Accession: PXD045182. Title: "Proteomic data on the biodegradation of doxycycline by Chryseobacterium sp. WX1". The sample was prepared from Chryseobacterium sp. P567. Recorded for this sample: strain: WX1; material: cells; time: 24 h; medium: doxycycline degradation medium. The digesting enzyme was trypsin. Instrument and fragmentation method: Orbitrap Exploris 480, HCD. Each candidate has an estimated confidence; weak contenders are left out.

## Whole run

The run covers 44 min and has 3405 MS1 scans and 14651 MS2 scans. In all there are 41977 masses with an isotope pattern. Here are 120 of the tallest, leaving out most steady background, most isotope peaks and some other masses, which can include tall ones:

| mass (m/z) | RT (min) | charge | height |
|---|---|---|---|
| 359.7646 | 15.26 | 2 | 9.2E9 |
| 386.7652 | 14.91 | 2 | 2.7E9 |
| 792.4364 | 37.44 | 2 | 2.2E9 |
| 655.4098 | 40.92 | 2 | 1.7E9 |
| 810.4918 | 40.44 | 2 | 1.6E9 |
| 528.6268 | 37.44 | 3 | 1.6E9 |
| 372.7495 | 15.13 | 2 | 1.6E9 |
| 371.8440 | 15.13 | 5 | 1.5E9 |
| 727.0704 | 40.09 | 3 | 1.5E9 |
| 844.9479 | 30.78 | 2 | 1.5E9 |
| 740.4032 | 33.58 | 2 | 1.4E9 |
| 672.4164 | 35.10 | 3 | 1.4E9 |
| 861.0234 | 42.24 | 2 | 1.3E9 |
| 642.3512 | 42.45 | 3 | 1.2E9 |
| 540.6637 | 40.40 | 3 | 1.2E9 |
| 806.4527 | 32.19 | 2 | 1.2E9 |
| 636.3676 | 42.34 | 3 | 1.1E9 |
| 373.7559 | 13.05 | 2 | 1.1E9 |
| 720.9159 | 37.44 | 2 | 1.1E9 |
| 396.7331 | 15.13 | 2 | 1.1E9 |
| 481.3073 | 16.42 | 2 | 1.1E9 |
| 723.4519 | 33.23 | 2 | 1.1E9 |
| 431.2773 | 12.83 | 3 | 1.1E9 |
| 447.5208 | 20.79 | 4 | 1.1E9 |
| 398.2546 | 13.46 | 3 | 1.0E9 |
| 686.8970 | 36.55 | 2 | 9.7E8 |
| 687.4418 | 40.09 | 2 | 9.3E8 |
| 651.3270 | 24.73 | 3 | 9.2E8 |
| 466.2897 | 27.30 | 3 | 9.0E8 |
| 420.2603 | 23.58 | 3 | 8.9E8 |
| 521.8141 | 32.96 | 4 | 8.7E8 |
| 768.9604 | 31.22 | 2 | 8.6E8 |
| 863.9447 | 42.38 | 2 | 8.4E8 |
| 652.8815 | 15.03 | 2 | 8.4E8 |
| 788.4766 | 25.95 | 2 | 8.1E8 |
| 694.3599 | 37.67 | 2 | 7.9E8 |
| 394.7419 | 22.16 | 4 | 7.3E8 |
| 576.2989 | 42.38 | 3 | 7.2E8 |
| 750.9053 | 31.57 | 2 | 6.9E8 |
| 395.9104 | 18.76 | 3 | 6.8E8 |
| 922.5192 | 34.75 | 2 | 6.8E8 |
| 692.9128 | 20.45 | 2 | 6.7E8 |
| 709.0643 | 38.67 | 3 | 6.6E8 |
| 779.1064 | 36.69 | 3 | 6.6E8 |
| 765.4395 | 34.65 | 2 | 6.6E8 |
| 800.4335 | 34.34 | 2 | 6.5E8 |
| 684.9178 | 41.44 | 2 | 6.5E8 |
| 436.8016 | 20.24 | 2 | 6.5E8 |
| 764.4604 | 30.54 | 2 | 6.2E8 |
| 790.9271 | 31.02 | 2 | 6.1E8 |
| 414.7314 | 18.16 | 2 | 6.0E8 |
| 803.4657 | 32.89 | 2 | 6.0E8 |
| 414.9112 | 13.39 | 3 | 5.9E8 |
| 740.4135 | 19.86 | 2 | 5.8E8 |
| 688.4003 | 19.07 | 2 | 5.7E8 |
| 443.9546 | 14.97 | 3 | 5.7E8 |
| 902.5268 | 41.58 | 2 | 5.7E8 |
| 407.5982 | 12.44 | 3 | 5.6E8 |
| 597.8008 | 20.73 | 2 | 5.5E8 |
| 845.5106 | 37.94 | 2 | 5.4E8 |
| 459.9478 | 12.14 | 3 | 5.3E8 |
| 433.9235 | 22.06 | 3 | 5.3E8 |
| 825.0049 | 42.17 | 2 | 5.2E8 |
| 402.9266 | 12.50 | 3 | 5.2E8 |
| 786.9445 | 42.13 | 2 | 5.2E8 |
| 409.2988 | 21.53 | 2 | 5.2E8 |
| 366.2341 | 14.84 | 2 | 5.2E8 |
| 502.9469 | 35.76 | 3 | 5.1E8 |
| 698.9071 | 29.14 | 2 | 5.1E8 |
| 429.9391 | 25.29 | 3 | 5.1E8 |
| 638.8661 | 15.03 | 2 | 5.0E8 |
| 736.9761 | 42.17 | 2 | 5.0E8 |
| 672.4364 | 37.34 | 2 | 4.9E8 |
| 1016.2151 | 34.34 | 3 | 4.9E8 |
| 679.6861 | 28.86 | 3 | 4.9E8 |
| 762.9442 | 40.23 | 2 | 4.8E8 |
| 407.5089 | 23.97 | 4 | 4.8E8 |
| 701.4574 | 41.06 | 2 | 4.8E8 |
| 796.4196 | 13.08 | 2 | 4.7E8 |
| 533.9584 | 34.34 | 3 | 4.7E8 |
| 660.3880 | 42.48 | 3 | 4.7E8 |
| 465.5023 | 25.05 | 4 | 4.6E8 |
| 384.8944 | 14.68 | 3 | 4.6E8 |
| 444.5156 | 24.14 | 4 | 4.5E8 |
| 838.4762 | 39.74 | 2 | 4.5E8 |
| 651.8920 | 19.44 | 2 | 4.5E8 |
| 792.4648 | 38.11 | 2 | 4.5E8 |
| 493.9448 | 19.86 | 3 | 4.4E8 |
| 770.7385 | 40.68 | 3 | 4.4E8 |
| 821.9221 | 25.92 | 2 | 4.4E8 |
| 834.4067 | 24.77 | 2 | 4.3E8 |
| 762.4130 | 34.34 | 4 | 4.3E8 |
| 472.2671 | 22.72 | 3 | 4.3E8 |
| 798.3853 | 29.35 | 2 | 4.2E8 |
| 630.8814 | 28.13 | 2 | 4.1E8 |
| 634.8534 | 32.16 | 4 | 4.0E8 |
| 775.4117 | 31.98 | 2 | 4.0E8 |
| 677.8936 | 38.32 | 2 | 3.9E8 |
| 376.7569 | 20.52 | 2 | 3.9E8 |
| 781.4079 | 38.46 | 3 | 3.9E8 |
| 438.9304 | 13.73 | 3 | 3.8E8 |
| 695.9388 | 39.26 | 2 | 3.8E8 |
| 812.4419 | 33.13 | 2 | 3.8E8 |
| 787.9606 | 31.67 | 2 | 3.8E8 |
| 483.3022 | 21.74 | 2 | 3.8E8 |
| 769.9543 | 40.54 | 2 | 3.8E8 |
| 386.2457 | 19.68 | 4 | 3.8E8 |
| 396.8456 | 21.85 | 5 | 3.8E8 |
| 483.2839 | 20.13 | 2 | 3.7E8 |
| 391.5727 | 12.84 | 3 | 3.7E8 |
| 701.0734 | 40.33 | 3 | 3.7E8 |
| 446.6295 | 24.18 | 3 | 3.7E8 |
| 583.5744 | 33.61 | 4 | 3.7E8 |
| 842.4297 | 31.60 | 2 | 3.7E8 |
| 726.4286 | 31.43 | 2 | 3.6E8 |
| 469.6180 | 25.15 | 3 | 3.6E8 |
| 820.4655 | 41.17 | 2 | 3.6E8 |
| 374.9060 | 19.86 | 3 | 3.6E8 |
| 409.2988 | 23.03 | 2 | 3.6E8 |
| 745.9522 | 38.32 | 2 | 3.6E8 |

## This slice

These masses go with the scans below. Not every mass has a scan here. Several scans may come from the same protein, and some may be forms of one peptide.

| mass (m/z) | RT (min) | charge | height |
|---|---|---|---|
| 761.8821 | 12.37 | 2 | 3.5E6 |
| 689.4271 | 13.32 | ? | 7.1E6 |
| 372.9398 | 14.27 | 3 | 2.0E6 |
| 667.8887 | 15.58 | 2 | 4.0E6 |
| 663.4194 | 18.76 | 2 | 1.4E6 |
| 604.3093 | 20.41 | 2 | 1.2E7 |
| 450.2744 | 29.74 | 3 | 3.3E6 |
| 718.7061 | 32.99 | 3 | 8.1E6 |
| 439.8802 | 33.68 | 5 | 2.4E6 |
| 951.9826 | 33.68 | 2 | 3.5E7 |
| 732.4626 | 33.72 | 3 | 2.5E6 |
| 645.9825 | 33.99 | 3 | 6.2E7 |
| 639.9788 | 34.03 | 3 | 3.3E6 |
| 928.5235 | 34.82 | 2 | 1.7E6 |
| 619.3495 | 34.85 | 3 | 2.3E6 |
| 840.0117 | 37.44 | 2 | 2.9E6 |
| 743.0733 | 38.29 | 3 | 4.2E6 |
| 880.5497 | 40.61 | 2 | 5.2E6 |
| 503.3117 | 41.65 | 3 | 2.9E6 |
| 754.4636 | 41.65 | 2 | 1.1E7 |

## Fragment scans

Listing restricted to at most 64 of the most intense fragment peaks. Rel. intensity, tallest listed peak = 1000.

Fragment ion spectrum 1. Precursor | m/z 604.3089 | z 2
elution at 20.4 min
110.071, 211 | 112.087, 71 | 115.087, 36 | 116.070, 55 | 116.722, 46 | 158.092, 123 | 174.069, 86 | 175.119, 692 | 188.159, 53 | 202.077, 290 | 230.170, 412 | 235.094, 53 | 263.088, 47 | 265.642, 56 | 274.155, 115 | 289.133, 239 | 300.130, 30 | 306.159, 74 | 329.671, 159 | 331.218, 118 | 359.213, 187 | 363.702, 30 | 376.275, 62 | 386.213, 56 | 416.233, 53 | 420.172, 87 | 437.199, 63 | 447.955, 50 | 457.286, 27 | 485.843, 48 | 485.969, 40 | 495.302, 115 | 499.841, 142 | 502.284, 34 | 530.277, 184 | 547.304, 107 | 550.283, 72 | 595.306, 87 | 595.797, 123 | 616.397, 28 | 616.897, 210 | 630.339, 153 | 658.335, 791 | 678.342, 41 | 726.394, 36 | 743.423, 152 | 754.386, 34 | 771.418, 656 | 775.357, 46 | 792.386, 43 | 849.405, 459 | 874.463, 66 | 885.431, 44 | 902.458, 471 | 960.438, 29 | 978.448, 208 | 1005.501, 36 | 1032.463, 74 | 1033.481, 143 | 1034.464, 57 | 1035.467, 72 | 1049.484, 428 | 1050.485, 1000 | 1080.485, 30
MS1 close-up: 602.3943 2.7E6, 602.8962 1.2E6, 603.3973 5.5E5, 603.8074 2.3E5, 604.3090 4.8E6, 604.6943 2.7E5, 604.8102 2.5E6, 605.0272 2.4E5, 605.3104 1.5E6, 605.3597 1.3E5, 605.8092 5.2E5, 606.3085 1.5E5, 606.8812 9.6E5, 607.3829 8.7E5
Peak identities: 112.087 imm(R-NH3), 158.092 y1-NH3, 175.119 y1, 230.170 tag ion, 235.094 internal-MM-CO, 263.088 internal-MM, 289.133 y2-NH3, 300.130 internal-GNQ, 306.159 y2, 331.218 a1, 359.213 b1, 416.233 b2, 420.172 y3-NH3, 437.199 y3, 502.284 a3, 530.277 b3, 550.283 y4, 595.306 precursor-H2O(2+), 595.797 precursor-NH3(2+), 630.339 a4, 658.335 b4, 678.342 y5, 743.423 a5, 754.386 b5-NH3, 771.418 b5, 775.357 y6-NH3, 792.386 y6, 849.405 y7, 874.463 a6, 885.431 b6-NH3, 902.458 b6
Top hit: (tmt)-EGNQLMMR
Confidence: 99%
From: Transcription-repair-coupling factor (mfd, A0A411DR78, Chryseobacterium indologenes)

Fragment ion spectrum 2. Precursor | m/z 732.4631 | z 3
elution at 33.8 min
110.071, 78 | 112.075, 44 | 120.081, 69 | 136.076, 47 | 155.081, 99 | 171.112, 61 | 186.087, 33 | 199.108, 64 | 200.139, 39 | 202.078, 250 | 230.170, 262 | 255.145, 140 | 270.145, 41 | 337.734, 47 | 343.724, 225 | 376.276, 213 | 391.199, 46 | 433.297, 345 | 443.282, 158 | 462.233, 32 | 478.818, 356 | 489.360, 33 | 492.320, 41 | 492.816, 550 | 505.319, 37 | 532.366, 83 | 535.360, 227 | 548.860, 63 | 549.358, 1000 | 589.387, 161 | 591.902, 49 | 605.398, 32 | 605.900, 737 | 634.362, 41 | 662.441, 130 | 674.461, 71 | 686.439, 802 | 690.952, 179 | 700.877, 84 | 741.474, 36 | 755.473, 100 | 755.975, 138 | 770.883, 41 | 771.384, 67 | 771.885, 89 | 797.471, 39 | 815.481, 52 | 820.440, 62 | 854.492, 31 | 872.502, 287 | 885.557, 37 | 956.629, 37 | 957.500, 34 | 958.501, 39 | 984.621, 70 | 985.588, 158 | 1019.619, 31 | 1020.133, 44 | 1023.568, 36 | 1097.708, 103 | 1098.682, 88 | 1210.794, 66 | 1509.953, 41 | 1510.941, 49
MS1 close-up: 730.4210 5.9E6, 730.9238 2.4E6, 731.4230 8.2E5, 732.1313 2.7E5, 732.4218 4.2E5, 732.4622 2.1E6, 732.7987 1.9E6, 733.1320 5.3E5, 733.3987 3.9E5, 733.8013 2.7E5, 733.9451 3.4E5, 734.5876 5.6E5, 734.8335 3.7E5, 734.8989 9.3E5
Peak identities: 155.081 internal-PG, 171.112 internal-IG, 230.170 tag ion, 337.734 b2(2+), 343.724 y5(2+), 376.276 y1, 433.297 y2, 443.282 b4(2+), 492.816 b5(2+), 532.366 y3, 549.358 b6(2+), 589.387 y4, 605.900 b7(2+), 662.441 b8(2+), 674.461 b2, 686.439 y5, 690.952 b9(2+), 755.473 b10(2+), 755.975 b10(2+)+i, 797.471 y6-H2O, 815.481 y6, 854.492 y7-H2O, 872.502 y7, 885.557 b4, 956.629 a5, 984.621 b5, 985.588 y8, 1097.708 b6, 1210.794 b7, 1509.953 b10
Top hit: (tmt)-SK(tmt)PNVIIIGEPGVGK(tmt)
Confidence: 99%
From: ATP-dependent Clp protease ATP-binding subunit (EU348_11715, A0A411DN71, Chryseobacterium indologenes)

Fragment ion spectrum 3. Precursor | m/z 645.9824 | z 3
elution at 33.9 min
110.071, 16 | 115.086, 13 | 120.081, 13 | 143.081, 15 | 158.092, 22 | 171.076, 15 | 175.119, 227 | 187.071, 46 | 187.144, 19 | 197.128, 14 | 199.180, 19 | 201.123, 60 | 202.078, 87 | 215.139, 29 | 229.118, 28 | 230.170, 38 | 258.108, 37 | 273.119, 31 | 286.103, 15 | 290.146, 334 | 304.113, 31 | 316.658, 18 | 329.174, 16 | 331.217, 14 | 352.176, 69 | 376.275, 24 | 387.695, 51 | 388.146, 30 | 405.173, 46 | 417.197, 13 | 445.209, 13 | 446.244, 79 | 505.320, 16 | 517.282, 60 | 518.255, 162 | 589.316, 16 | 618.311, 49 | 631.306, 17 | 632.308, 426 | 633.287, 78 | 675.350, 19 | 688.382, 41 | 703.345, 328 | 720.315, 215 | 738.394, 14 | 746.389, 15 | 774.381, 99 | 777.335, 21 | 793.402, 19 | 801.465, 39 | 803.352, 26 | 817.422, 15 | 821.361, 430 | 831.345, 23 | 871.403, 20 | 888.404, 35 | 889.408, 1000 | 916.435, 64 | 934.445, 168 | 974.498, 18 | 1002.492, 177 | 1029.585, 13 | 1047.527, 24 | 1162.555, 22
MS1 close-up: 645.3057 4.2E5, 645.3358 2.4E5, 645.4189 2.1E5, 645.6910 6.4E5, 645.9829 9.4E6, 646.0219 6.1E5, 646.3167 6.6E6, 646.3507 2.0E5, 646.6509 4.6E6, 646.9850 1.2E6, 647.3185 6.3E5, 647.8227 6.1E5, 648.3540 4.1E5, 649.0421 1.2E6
Peak identities: 115.086 internal-AA-CO, 143.081 internal-AA, 158.092 y1-NH3, 175.119 y1, 187.071 internal-DA, 187.144 internal-LT-CO, 197.128 internal-LT-H2O, 201.123 internal-DL-CO, 215.139 internal-LT, 229.118 internal-DL, 230.170 tag ion, 258.108 internal-ADA, 273.119 y2-NH3, 286.103 internal-TSD-H2O, 290.146 y2, 304.113 internal-TSD, 331.217 b1, 388.146 y3-NH3, 405.173 y3, 417.197 internal-LTSD, 446.244 b2, 517.282 b3, 518.255 y4, 632.308 b4, 633.287 y5, 675.350 a5, 703.345 b5, 720.315 y6, 746.389 a6, 774.381 b6, 821.361 y7, 871.403 b7-H2O, 889.408 b7, 916.435 y8-H2O, 934.445 y8, 974.498 a8, 1002.492 b8, 1047.527 y9, 1162.555 y10
Top hit: (tmt)-TDADAADLLTSDIDDR
Confidence: 99%
From: Isocitrate lyase (aceA, A0A411DK10, Chryseobacterium indologenes)

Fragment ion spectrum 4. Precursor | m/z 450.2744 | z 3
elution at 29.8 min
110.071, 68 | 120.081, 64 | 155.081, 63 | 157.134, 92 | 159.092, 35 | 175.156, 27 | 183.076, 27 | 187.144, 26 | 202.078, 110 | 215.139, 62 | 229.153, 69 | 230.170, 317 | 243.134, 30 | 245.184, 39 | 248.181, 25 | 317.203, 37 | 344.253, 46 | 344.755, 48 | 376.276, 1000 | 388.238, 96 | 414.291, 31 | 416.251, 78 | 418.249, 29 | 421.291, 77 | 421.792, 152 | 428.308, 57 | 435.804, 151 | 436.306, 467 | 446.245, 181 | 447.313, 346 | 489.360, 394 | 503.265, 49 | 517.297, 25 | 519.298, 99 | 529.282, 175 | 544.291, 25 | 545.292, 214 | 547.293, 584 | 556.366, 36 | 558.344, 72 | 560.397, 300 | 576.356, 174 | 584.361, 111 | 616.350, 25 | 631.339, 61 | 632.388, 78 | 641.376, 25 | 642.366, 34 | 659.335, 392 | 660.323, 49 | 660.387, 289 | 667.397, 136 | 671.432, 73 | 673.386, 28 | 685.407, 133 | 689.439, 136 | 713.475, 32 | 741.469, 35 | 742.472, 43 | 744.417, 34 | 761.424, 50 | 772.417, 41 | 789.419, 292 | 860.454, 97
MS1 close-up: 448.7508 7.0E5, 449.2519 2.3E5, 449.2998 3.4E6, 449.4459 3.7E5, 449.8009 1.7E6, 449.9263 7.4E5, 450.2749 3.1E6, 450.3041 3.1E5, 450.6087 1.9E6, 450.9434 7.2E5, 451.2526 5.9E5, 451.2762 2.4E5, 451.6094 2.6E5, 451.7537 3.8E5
Peak identities: 187.144 internal-TL-CO, 215.139 internal-TL, 230.170 tag ion, 243.134 internal-LE, 245.184 y2(2+), 317.203 b1, 376.276 y1, 418.249 a2, 446.245 b2, 489.360 y2, 519.298 a3, 529.282 b3-H2O, 547.293 b3, 560.397 y3, 642.366 b4-H2O, 671.432 y4-H2O, 689.439 y4, 761.424 a5, 789.419 b5, 860.454 b6
Top hit: (tmt)-SETLEALK(tmt)
Confidence: 98%
From: Transcription-repair-coupling factor (mfd, A0A411DR78, Chryseobacterium indologenes)

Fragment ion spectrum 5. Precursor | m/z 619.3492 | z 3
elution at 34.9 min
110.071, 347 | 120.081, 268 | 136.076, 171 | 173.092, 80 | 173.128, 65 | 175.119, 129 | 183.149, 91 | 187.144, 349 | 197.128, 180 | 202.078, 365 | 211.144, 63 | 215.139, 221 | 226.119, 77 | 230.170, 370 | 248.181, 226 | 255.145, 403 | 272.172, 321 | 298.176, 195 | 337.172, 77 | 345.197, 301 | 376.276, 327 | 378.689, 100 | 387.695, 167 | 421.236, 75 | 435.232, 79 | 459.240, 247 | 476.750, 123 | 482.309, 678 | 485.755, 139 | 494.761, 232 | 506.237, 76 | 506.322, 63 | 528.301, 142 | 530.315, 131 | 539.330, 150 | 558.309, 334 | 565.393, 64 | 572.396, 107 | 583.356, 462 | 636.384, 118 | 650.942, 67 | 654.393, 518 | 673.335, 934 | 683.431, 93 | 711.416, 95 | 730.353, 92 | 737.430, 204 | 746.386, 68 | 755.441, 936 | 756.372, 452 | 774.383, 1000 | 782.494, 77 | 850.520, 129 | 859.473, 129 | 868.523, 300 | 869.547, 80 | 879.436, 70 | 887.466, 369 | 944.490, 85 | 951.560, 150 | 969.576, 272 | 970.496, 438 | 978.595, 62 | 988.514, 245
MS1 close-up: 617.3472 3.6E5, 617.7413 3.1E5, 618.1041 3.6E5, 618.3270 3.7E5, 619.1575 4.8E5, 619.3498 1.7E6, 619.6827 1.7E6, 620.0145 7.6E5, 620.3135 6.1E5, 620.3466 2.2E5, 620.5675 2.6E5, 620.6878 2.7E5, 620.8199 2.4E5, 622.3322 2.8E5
Peak identities: 173.092 internal-TA, 175.119 y1, 183.149 internal-PI-CO, 187.144 internal-TL-CO, 197.128 internal-TL-H2O, 211.144 internal-PI, 215.139 internal-TL, 230.170 tag ion, 255.145 y2-NH3, 272.172 y2, 345.197 b1, 459.240 b2, 482.309 y4, 530.315 a3, 558.309 b3, 583.356 y5, 636.384 y6-H2O, 654.393 y6, 673.335 b4, 737.430 y7-H2O, 746.386 a5, 755.441 y7, 756.372 b5-H2O, 774.383 b5, 850.520 y8-H2O, 859.473 a6, 868.523 y8, 887.466 b6, 951.560 y9-H2O, 969.576 y9, 970.496 b7-H2O, 988.514 b7
Top hit: (tmt)-N(deam)NVDTLTLTATPIPR
Confidence: 98%
From: Transcription-repair-coupling factor (mfd, A0A411DR78, Chryseobacterium indologenes)

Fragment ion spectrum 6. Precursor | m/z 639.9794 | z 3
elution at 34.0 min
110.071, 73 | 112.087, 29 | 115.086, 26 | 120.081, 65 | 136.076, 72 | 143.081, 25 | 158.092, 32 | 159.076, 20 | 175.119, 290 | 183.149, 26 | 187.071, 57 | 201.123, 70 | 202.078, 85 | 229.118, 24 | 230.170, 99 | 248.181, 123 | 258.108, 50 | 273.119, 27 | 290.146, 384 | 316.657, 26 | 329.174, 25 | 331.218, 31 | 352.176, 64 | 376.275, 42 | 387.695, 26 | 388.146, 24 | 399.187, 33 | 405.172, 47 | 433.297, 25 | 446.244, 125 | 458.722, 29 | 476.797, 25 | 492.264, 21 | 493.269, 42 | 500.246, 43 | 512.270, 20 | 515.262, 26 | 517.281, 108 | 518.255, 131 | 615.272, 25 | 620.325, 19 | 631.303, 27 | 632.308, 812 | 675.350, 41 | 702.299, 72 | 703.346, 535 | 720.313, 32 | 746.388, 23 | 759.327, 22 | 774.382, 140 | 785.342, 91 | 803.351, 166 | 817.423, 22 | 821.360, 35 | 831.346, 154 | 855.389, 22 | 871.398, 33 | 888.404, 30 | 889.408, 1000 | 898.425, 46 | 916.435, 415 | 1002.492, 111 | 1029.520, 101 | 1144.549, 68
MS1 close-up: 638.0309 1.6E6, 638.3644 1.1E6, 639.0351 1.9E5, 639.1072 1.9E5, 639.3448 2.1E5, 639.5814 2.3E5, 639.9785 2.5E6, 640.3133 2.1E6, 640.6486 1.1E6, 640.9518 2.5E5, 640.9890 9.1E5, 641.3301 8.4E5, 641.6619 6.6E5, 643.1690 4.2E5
Peak identities: none made
Top hit: unidentified

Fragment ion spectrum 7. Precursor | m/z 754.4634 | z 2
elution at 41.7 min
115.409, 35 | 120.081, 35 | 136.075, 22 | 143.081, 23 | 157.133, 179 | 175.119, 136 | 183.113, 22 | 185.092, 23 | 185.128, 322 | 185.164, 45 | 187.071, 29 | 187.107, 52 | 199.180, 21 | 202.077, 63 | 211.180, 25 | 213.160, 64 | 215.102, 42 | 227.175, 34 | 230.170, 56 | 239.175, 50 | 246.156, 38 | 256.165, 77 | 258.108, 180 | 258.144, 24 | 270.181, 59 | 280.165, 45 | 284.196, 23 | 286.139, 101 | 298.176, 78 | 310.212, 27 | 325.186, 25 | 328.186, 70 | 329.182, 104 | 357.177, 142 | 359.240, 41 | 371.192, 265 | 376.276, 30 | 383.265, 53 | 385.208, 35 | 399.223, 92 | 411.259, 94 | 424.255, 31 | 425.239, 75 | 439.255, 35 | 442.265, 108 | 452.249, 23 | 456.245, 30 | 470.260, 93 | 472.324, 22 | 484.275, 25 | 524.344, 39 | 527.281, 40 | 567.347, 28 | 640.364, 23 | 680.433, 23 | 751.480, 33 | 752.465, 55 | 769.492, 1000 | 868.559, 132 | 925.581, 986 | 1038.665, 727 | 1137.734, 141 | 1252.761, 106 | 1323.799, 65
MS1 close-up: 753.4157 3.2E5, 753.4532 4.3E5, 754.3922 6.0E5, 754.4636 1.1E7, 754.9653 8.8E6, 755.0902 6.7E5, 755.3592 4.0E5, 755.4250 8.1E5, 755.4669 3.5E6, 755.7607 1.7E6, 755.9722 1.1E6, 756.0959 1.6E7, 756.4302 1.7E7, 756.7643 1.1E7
Peak identities: 143.081 internal-AA, 157.133 a2, 175.119 y1, 185.092 internal-PS, 185.128 b2, 185.164 internal-VL-CO, 187.071 internal-AD, 187.107 internal-DV-CO, 199.180 internal-LI-CO, 213.160 internal-VL, 215.102 internal-DV, 227.175 internal-LI, 246.156 y2, 256.165 b3, 258.108 internal-AAD, 270.181 internal-VLG, 280.165 internal-PSL-H2O, 286.139 internal-ADV, 298.176 internal-PSL, 328.186 internal-DVL, 357.177 internal-AADV, 359.240 y3, 371.192 b4, 385.208 internal-DVLG, 399.223 internal-ADVL, 411.259 internal-PSLI, 442.265 a5, 452.249 b5-H2O, 470.260 b5, 472.324 y4, 524.344 internal-PSLII, 640.364 b7, 751.480 y7-H2O, 752.465 y7-NH3, 769.492 y7, 868.559 y8, 925.581 y9, 1038.665 y10, 1137.734 y11, 1252.761 y12, 1323.799 y13
Top hit: LAADVLGVPSLIIAR
Confidence: 99%
From: Isocitrate lyase (aceA, A0A411DK10, Chryseobacterium indologenes)

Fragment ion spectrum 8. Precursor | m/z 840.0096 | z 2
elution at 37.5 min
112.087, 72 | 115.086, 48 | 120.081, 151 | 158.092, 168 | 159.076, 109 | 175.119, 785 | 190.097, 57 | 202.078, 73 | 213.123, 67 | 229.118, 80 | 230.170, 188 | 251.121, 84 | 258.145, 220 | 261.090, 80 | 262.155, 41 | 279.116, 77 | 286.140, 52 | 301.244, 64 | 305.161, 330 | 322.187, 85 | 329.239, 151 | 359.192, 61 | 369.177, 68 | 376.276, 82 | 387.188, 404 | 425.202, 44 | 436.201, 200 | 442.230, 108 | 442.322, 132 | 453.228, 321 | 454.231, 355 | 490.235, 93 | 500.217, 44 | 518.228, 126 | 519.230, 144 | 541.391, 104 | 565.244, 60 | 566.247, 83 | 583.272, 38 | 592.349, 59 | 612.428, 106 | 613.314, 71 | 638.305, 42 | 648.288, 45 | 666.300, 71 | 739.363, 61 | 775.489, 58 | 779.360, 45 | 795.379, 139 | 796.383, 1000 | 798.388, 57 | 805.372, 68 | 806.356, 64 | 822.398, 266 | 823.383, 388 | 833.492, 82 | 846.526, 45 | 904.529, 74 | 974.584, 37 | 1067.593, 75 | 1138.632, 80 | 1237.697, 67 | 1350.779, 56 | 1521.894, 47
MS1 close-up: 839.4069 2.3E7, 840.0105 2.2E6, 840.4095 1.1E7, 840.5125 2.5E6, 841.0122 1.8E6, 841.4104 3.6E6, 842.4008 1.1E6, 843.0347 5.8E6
Peak identities: 230.170 tag ion, 301.244 a1, 329.239 b1, 376.276 y1, 442.322 b2, 541.391 b3, 592.349 y3, 612.428 b4, 775.489 b5, 833.492 y6, 846.526 b6, 904.529 y7, 974.584 b8, 1067.593 y8, 1138.632 y9, 1237.697 y10, 1350.779 y11
Top hit: (tmt)-VIVAYAGALSEK(tmt)
Confidence: 90%
From: Transcription-repair-coupling factor (mfd, A0A411DR78, Chryseobacterium indologenes)

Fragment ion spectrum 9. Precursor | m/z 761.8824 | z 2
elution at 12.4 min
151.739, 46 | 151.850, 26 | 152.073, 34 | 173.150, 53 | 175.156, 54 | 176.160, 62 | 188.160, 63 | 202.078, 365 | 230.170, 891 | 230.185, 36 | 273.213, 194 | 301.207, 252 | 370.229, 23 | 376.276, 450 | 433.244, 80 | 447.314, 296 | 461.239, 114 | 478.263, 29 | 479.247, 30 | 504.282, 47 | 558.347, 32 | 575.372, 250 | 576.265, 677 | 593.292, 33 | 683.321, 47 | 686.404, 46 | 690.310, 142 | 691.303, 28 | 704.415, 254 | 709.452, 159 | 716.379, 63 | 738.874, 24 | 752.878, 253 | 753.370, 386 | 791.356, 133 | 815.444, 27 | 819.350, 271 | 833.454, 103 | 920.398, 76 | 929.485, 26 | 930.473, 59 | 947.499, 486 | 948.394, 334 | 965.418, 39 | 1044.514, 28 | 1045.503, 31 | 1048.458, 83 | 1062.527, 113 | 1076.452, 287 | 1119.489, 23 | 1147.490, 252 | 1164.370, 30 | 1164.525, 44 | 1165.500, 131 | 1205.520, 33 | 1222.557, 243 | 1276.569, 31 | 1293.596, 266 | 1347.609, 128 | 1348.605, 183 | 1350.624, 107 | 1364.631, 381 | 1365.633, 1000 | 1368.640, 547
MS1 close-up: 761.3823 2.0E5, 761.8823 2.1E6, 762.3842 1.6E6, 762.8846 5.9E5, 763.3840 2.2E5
Peak identities: 230.170 tag ion, 273.213 a1, 301.207 b1, 376.276 y1, 433.244 a2, 447.314 y2, 461.239 b2, 558.347 y3-NH3, 575.372 y3, 576.265 b3, 686.404 y4-H2O, 690.310 b4, 704.415 y4, 752.878 precursor-H2O(2+), 753.370 precursor-NH3(2+), 791.356 a5, 815.444 y5-H2O, 819.350 b5, 833.454 y5, 920.398 a6, 929.485 y6-H2O, 930.473 y6-NH3, 947.499 y6, 948.394 b6, 1044.514 y7-H2O, 1045.503 y7-NH3, 1048.458 a7, 1062.527 y7, 1076.452 b7, 1119.489 a8, 1147.490 b8, 1222.557 y8
Top hit: (tmt)-AC(cam)DNEEQAK(tmt)
Confidence: 99%
From: Uncharacterized protein (EG352_02780, A0A1Z3W050, Chryseobacterium indologenes)

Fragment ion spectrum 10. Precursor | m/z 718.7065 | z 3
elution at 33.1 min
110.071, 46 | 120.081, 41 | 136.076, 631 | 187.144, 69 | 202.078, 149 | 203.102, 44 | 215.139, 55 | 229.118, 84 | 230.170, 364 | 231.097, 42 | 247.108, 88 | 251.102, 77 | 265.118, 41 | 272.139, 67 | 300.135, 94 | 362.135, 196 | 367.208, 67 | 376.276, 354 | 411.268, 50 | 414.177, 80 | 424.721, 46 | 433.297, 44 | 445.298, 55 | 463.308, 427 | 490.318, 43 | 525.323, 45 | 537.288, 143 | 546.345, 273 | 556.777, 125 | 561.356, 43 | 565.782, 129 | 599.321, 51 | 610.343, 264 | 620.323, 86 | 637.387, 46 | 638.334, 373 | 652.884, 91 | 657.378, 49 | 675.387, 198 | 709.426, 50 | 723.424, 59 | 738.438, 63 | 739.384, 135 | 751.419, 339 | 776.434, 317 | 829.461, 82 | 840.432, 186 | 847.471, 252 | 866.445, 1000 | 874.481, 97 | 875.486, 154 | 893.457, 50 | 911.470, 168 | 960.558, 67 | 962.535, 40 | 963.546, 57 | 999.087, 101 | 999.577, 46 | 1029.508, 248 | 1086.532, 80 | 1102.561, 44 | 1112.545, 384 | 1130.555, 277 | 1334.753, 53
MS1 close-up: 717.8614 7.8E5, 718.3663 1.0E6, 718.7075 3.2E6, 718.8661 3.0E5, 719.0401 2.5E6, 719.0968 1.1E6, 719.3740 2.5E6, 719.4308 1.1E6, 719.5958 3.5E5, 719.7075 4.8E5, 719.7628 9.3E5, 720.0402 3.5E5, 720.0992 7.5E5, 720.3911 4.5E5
Peak identities: 136.076 imm(Y), 187.144 internal-TI-CO, 203.102 internal-TE-CO, 215.139 internal-TI, 229.118 internal-ID, 230.170 tag ion, 231.097 internal-TE, 247.108 internal-YT-H2O, 251.102 internal-SY, 265.118 internal-YT, 376.276 y1, 445.298 y2-H2O, 463.308 y2, 537.288 b3, 546.345 y3-CH4SO, 610.343 y3, 620.323 b4-H2O, 638.334 b4, 675.387 y4-CH4SO, 723.424 a5, 739.384 y4, 751.419 b5, 776.434 y5-CH4SO, 840.432 y5, 847.471 y6-CH4SO, 866.445 b6, 893.457 y6-H2O, 911.470 y6, 960.558 y7-CH4SO, 1029.508 b7, 1102.561 a8, 1112.545 b8-H2O, 1130.555 b8
Top hit: (tmt)-GSYTIDYTIATEM(ox)SK(tmt)
Confidence: 99%
From: Isocitrate lyase (aceA, A0A411DK10, Chryseobacterium indologenes)

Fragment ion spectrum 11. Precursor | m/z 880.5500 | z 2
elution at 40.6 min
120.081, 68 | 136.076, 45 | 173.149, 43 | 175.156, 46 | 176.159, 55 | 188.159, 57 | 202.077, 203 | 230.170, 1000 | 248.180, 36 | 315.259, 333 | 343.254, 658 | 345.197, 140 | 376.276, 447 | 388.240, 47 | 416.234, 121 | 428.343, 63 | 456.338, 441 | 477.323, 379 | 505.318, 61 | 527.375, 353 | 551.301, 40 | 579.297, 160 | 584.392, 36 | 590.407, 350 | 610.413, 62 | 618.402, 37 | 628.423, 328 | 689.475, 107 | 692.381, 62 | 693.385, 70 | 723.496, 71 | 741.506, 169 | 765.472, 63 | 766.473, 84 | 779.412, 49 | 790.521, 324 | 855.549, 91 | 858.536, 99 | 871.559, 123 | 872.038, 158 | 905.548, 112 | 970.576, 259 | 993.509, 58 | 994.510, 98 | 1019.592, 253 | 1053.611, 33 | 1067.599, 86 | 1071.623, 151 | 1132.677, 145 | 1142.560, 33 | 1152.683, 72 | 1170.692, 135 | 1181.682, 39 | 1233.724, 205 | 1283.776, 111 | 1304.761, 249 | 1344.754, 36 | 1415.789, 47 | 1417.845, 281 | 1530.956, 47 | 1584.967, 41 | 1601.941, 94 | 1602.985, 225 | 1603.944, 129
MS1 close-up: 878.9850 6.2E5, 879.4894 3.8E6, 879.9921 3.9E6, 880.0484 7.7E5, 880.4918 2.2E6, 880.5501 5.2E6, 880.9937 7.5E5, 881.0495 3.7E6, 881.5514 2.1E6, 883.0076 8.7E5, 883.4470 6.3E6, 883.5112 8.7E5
Peak identities: 230.170 tag ion, 315.259 a1, 343.254 b1, 376.276 y1, 428.343 a2, 456.338 b2, 477.323 y2, 527.375 b3, 590.407 y3, 610.413 b4-H2O, 628.423 b4, 689.475 y4, 723.496 b5-H2O, 741.506 b5, 790.521 y5, 855.549 b6, 872.038 precursor-NH3(2+), 905.548 y6, 970.576 b7, 1019.592 y7, 1053.611 b8-H2O, 1071.623 b8, 1132.677 y8, 1152.683 b9-H2O, 1170.692 b9, 1233.724 y9, 1283.776 b10, 1304.761 y10, 1417.845 y11
Top hit: (tmt)-IIATLNDTVLTK(tmt)
Confidence: 99%
From: Tetratricopeptide repeat protein (EU348_20595, A0A411DST0, Chryseobacterium indologenes)
Likely co-fragmented peptide: (tmt)-DAYISVDFLEK(tmt) [z=2] - 416.234 b2, 505.318 y2, 579.297 b3, 618.402 y3, 692.381 b4, 765.472 y4, 779.412 b5, 993.509 b7

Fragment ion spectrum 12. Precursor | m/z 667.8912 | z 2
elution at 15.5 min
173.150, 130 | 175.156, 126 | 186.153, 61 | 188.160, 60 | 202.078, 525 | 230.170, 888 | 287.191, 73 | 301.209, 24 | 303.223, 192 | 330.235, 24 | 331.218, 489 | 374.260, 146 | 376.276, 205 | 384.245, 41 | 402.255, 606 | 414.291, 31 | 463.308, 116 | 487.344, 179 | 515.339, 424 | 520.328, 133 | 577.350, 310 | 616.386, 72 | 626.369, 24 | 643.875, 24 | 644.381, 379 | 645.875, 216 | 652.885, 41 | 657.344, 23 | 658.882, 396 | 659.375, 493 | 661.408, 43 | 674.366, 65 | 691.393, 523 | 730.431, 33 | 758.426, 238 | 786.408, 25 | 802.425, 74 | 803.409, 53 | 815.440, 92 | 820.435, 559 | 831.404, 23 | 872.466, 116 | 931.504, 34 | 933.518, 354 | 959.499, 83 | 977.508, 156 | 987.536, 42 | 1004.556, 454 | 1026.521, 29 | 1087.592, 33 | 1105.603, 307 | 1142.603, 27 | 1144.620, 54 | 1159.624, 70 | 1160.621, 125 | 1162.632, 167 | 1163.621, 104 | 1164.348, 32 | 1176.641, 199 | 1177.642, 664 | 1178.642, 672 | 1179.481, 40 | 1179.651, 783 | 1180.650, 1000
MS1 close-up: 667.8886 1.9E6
Peak identities: 230.170 tag ion, 303.223 a1, 331.218 b1, 374.260 a2, 376.276 y1, 384.245 b2-H2O, 402.255 b2, 463.308 y2, 487.344 a3, 515.339 b3, 520.328 y3, 577.350 y4, 616.386 a4, 626.369 b4-H2O, 644.381 b4, 658.882 precursor-H2O(2+), 659.375 precursor-NH3(2+), 674.366 y5-NH3, 691.393 y5, 730.431 a5, 758.426 b5, 802.425 y6-H2O, 803.409 y6-NH3, 815.440 b6, 820.435 y6, 872.466 b7, 931.504 a8, 933.518 y7, 959.499 b8, 987.536 y8-NH3, 1004.556 y8
Top hit: (tmt)-TAIENGGSK(tmt)
Confidence: 75%
Other possibilities: (tmt)-TALENGGSK(tmt) (prob. 10%)
From: Glyoxalase/bleomycin resistance/extradiol dioxygenase family protein (EU348_09750, A0A411DMD9, Chryseobacterium indologenes)

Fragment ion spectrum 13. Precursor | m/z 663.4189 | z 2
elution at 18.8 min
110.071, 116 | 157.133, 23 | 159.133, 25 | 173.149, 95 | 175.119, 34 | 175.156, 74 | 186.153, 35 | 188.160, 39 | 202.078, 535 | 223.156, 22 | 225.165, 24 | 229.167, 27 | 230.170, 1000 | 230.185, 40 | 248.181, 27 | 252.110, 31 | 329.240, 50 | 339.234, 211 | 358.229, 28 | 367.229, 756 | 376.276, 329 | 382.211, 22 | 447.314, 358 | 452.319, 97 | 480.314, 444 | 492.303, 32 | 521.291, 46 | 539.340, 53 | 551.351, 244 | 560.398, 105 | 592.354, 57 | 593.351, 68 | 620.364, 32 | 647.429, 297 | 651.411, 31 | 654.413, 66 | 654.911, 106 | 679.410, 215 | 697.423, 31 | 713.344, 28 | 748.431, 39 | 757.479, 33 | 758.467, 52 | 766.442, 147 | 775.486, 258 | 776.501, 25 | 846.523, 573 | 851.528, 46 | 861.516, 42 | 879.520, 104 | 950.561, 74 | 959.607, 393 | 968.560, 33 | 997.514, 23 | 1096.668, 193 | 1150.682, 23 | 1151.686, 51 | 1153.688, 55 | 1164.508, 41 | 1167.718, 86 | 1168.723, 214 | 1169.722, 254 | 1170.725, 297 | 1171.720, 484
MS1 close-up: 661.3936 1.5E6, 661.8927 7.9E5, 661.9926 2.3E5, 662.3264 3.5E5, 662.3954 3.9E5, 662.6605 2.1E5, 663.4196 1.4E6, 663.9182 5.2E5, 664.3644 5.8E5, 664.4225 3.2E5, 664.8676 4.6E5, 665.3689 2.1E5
Peak identities: 110.071 imm(H), 230.170 tag ion, 339.234 a1, 367.229 b1, 376.276 y1, 447.314 y2, 452.319 a2, 480.314 b2, 551.351 b3, 560.398 y3, 647.429 y4, 651.411 a4, 654.413 precursor-H2O(2+), 654.911 precursor-NH3(2+), 679.410 b4, 748.431 b5-H2O, 757.479 y5-H2O, 758.467 y5-NH3, 766.442 b5, 775.486 y5, 846.523 y6, 851.528 a6, 861.516 b6-H2O, 879.520 b6, 950.561 b7, 959.607 y7
Top hit: (tmt)-HIAQSIAK(tmt)
Confidence: 99%
From: ATP-dependent Clp protease ATP-binding subunit (EU348_11715, A0A411DN71, Chryseobacterium indologenes)

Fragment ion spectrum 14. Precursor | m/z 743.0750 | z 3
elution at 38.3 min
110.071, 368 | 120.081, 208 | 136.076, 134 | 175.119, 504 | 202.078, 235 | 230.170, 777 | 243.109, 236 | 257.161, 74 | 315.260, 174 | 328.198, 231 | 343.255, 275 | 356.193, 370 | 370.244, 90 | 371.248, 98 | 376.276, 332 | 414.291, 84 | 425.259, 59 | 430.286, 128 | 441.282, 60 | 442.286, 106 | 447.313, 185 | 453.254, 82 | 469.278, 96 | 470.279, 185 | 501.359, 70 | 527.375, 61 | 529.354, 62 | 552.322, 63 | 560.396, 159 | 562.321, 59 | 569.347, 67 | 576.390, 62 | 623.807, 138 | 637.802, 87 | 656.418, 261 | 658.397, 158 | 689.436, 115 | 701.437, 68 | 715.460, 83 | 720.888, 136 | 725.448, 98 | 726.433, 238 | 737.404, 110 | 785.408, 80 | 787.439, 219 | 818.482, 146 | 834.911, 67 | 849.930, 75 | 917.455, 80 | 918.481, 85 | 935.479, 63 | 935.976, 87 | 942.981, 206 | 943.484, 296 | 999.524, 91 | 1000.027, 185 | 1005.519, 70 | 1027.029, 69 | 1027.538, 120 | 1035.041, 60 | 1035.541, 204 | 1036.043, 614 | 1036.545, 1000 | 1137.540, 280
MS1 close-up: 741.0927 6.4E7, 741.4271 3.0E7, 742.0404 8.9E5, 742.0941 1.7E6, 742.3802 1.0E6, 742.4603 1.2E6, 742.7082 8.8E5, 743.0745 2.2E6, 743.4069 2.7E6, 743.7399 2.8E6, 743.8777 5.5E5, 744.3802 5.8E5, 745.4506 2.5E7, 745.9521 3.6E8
Peak identities: 120.081 imm(F), 230.170 tag ion, 315.260 a1, 343.255 b1, 376.276 y1, 430.286 b2, 447.313 y2, 501.359 a3, 529.354 b3, 552.322 y7-H2O(2+), 560.396 y3, 658.397 b4, 689.436 y4, 720.888 y10(2+), 737.404 precursor-NH3(3+), 785.408 y11(2+), 787.439 b5, 818.482 y5, 849.930 y12(2+), 918.481 b6, 942.981 y14(2+), 943.484 y14(2+)+i, 1005.519 b7
Top hit: (tmt)-LSVEEMSTFREELAK(tmt)
Confidence: 99%
From: Isocitrate lyase (aceA, A0A411DK10, Chryseobacterium indologenes)

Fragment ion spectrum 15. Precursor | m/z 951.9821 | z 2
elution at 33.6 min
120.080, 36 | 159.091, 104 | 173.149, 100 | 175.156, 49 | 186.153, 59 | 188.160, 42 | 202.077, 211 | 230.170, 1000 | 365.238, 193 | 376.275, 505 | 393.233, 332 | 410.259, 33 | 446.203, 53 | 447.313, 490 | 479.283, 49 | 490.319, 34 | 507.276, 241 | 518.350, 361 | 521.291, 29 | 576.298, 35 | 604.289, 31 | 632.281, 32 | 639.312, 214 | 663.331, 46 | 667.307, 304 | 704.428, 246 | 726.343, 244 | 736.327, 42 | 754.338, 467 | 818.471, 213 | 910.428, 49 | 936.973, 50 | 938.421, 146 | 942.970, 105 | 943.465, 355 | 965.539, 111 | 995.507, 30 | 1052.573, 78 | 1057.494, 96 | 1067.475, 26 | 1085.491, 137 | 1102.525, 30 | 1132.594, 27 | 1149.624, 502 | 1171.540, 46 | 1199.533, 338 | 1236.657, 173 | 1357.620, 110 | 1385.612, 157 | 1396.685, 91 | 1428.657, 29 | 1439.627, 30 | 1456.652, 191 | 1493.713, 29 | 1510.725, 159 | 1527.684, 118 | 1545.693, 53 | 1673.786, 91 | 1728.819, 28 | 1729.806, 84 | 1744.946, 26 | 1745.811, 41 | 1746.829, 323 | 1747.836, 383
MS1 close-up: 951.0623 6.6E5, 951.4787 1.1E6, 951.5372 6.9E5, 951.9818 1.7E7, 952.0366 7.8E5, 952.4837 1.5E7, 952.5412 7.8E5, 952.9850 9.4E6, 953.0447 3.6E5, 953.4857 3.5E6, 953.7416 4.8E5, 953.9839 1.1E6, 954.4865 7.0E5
Peak identities: 120.080 imm(F), 159.091 imm(W), 230.170 tag ion, 365.238 a1, 376.275 y1, 393.233 b1, 446.203 internal-PSFN, 447.313 y2, 479.283 a2, 507.276 b2, 518.350 y3, 632.281 internal-PSFNW, 639.312 a3, 667.307 b3, 704.428 y4, 726.343 a4, 736.327 b4-H2O, 754.338 b4, 818.471 y5, 910.428 a6, 938.421 b6, 942.970 precursor-H2O(2+), 943.465 precursor-NH3(2+), 965.539 y6, 1052.573 y7, 1057.494 a7, 1067.475 b7-H2O, 1085.491 b7, 1132.594 y8-NH3, 1149.624 y8, 1171.540 a8, 1199.533 b8, 1236.657 y9, 1357.620 a9, 1385.612 b9, 1396.685 y10, 1428.657 a10, 1439.627 b10-NH3, 1456.652 b10, 1493.713 y11-NH3, 1510.725 y11, 1527.684 b11
Top hit: (tmt)-YNC(cam)SPSFNWAAK(tmt)
Confidence: 99%
From: Isocitrate lyase (aceA, A0A411DK10, Chryseobacterium indologenes)

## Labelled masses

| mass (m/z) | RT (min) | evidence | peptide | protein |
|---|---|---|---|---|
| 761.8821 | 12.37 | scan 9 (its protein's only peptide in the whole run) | (tmt)-AC(cam)DNEEQAK(tmt) | Uncharacterized protein (A0A1Z3W050) (rests on one peptide) |
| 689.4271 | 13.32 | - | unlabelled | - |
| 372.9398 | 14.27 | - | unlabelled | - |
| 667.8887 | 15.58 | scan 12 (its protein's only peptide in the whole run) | (tmt)-TAIENGGSK(tmt) (I or L uncertain) | Glyoxalase/bleomycin resistance/extradiol dioxygenase family protein (A0A411DMD9) (rests on one peptide) |
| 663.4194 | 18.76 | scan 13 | (tmt)-HIAQSIAK(tmt) | ATP-dependent Clp protease ATP-binding subunit (A0A411DN71) |
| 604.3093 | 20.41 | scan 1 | (tmt)-EGNQLMMR | mfd |
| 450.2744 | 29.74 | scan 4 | (tmt)-SETLEALK(tmt) | mfd |
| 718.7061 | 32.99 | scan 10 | (tmt)-GSYTIDYTIATEM(ox)SK(tmt) | aceA |
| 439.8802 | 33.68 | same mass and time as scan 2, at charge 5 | (tmt)-SK(tmt)PNVIIIGEPGVGK(tmt) | ATP-dependent Clp protease ATP-binding subunit (A0A411DN71) |
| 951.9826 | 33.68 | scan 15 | (tmt)-YNC(cam)SPSFNWAAK(tmt) | aceA |
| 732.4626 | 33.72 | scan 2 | (tmt)-SK(tmt)PNVIIIGEPGVGK(tmt) | ATP-dependent Clp protease ATP-binding subunit (A0A411DN71) |
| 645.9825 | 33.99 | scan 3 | (tmt)-TDADAADLLTSDIDDR | aceA |
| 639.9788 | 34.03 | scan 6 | unlabelled | - |
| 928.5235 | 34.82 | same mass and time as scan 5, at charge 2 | (tmt)-N(deam)NVDTLTLTATPIPR | mfd |
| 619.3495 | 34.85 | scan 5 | (tmt)-N(deam)NVDTLTLTATPIPR | mfd |
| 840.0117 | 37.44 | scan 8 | (tmt)-VIVAYAGALSEK(tmt) | mfd |
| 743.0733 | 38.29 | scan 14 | (tmt)-LSVEEMSTFREELAK(tmt) | aceA |
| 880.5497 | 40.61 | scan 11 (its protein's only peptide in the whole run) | (tmt)-IIATLNDTVLTK(tmt) | Tetratricopeptide repeat protein (A0A411DST0) (rests on one peptide) |
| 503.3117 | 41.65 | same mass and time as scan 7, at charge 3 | LAADVLGVPSLIIAR | aceA |
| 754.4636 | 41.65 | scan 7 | LAADVLGVPSLIIAR | aceA |

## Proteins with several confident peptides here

- Scans 1, 4, 5 and 8: 4 peptides of Transcription-repair-coupling factor (mfd, A0A411DR78, Chryseobacterium indologenes). These scans cover residues 123-134, 651-658, 705-719 and 1094-1101 of its 1122 residues.
- Scans 2 and 13: 2 peptides of ATP-dependent Clp protease ATP-binding subunit (EU348_11715, A0A411DN71, Chryseobacterium indologenes). These scans cover residues 15-22 and 210-224 of its 832 residues.
- Scans 3, 7, 10, 14 and 15: 5 peptides of Isocitrate lyase (aceA, A0A411DK10, Chryseobacterium indologenes). These scans cover residues 38-52, 211-241 and 309-335 of its 426 residues.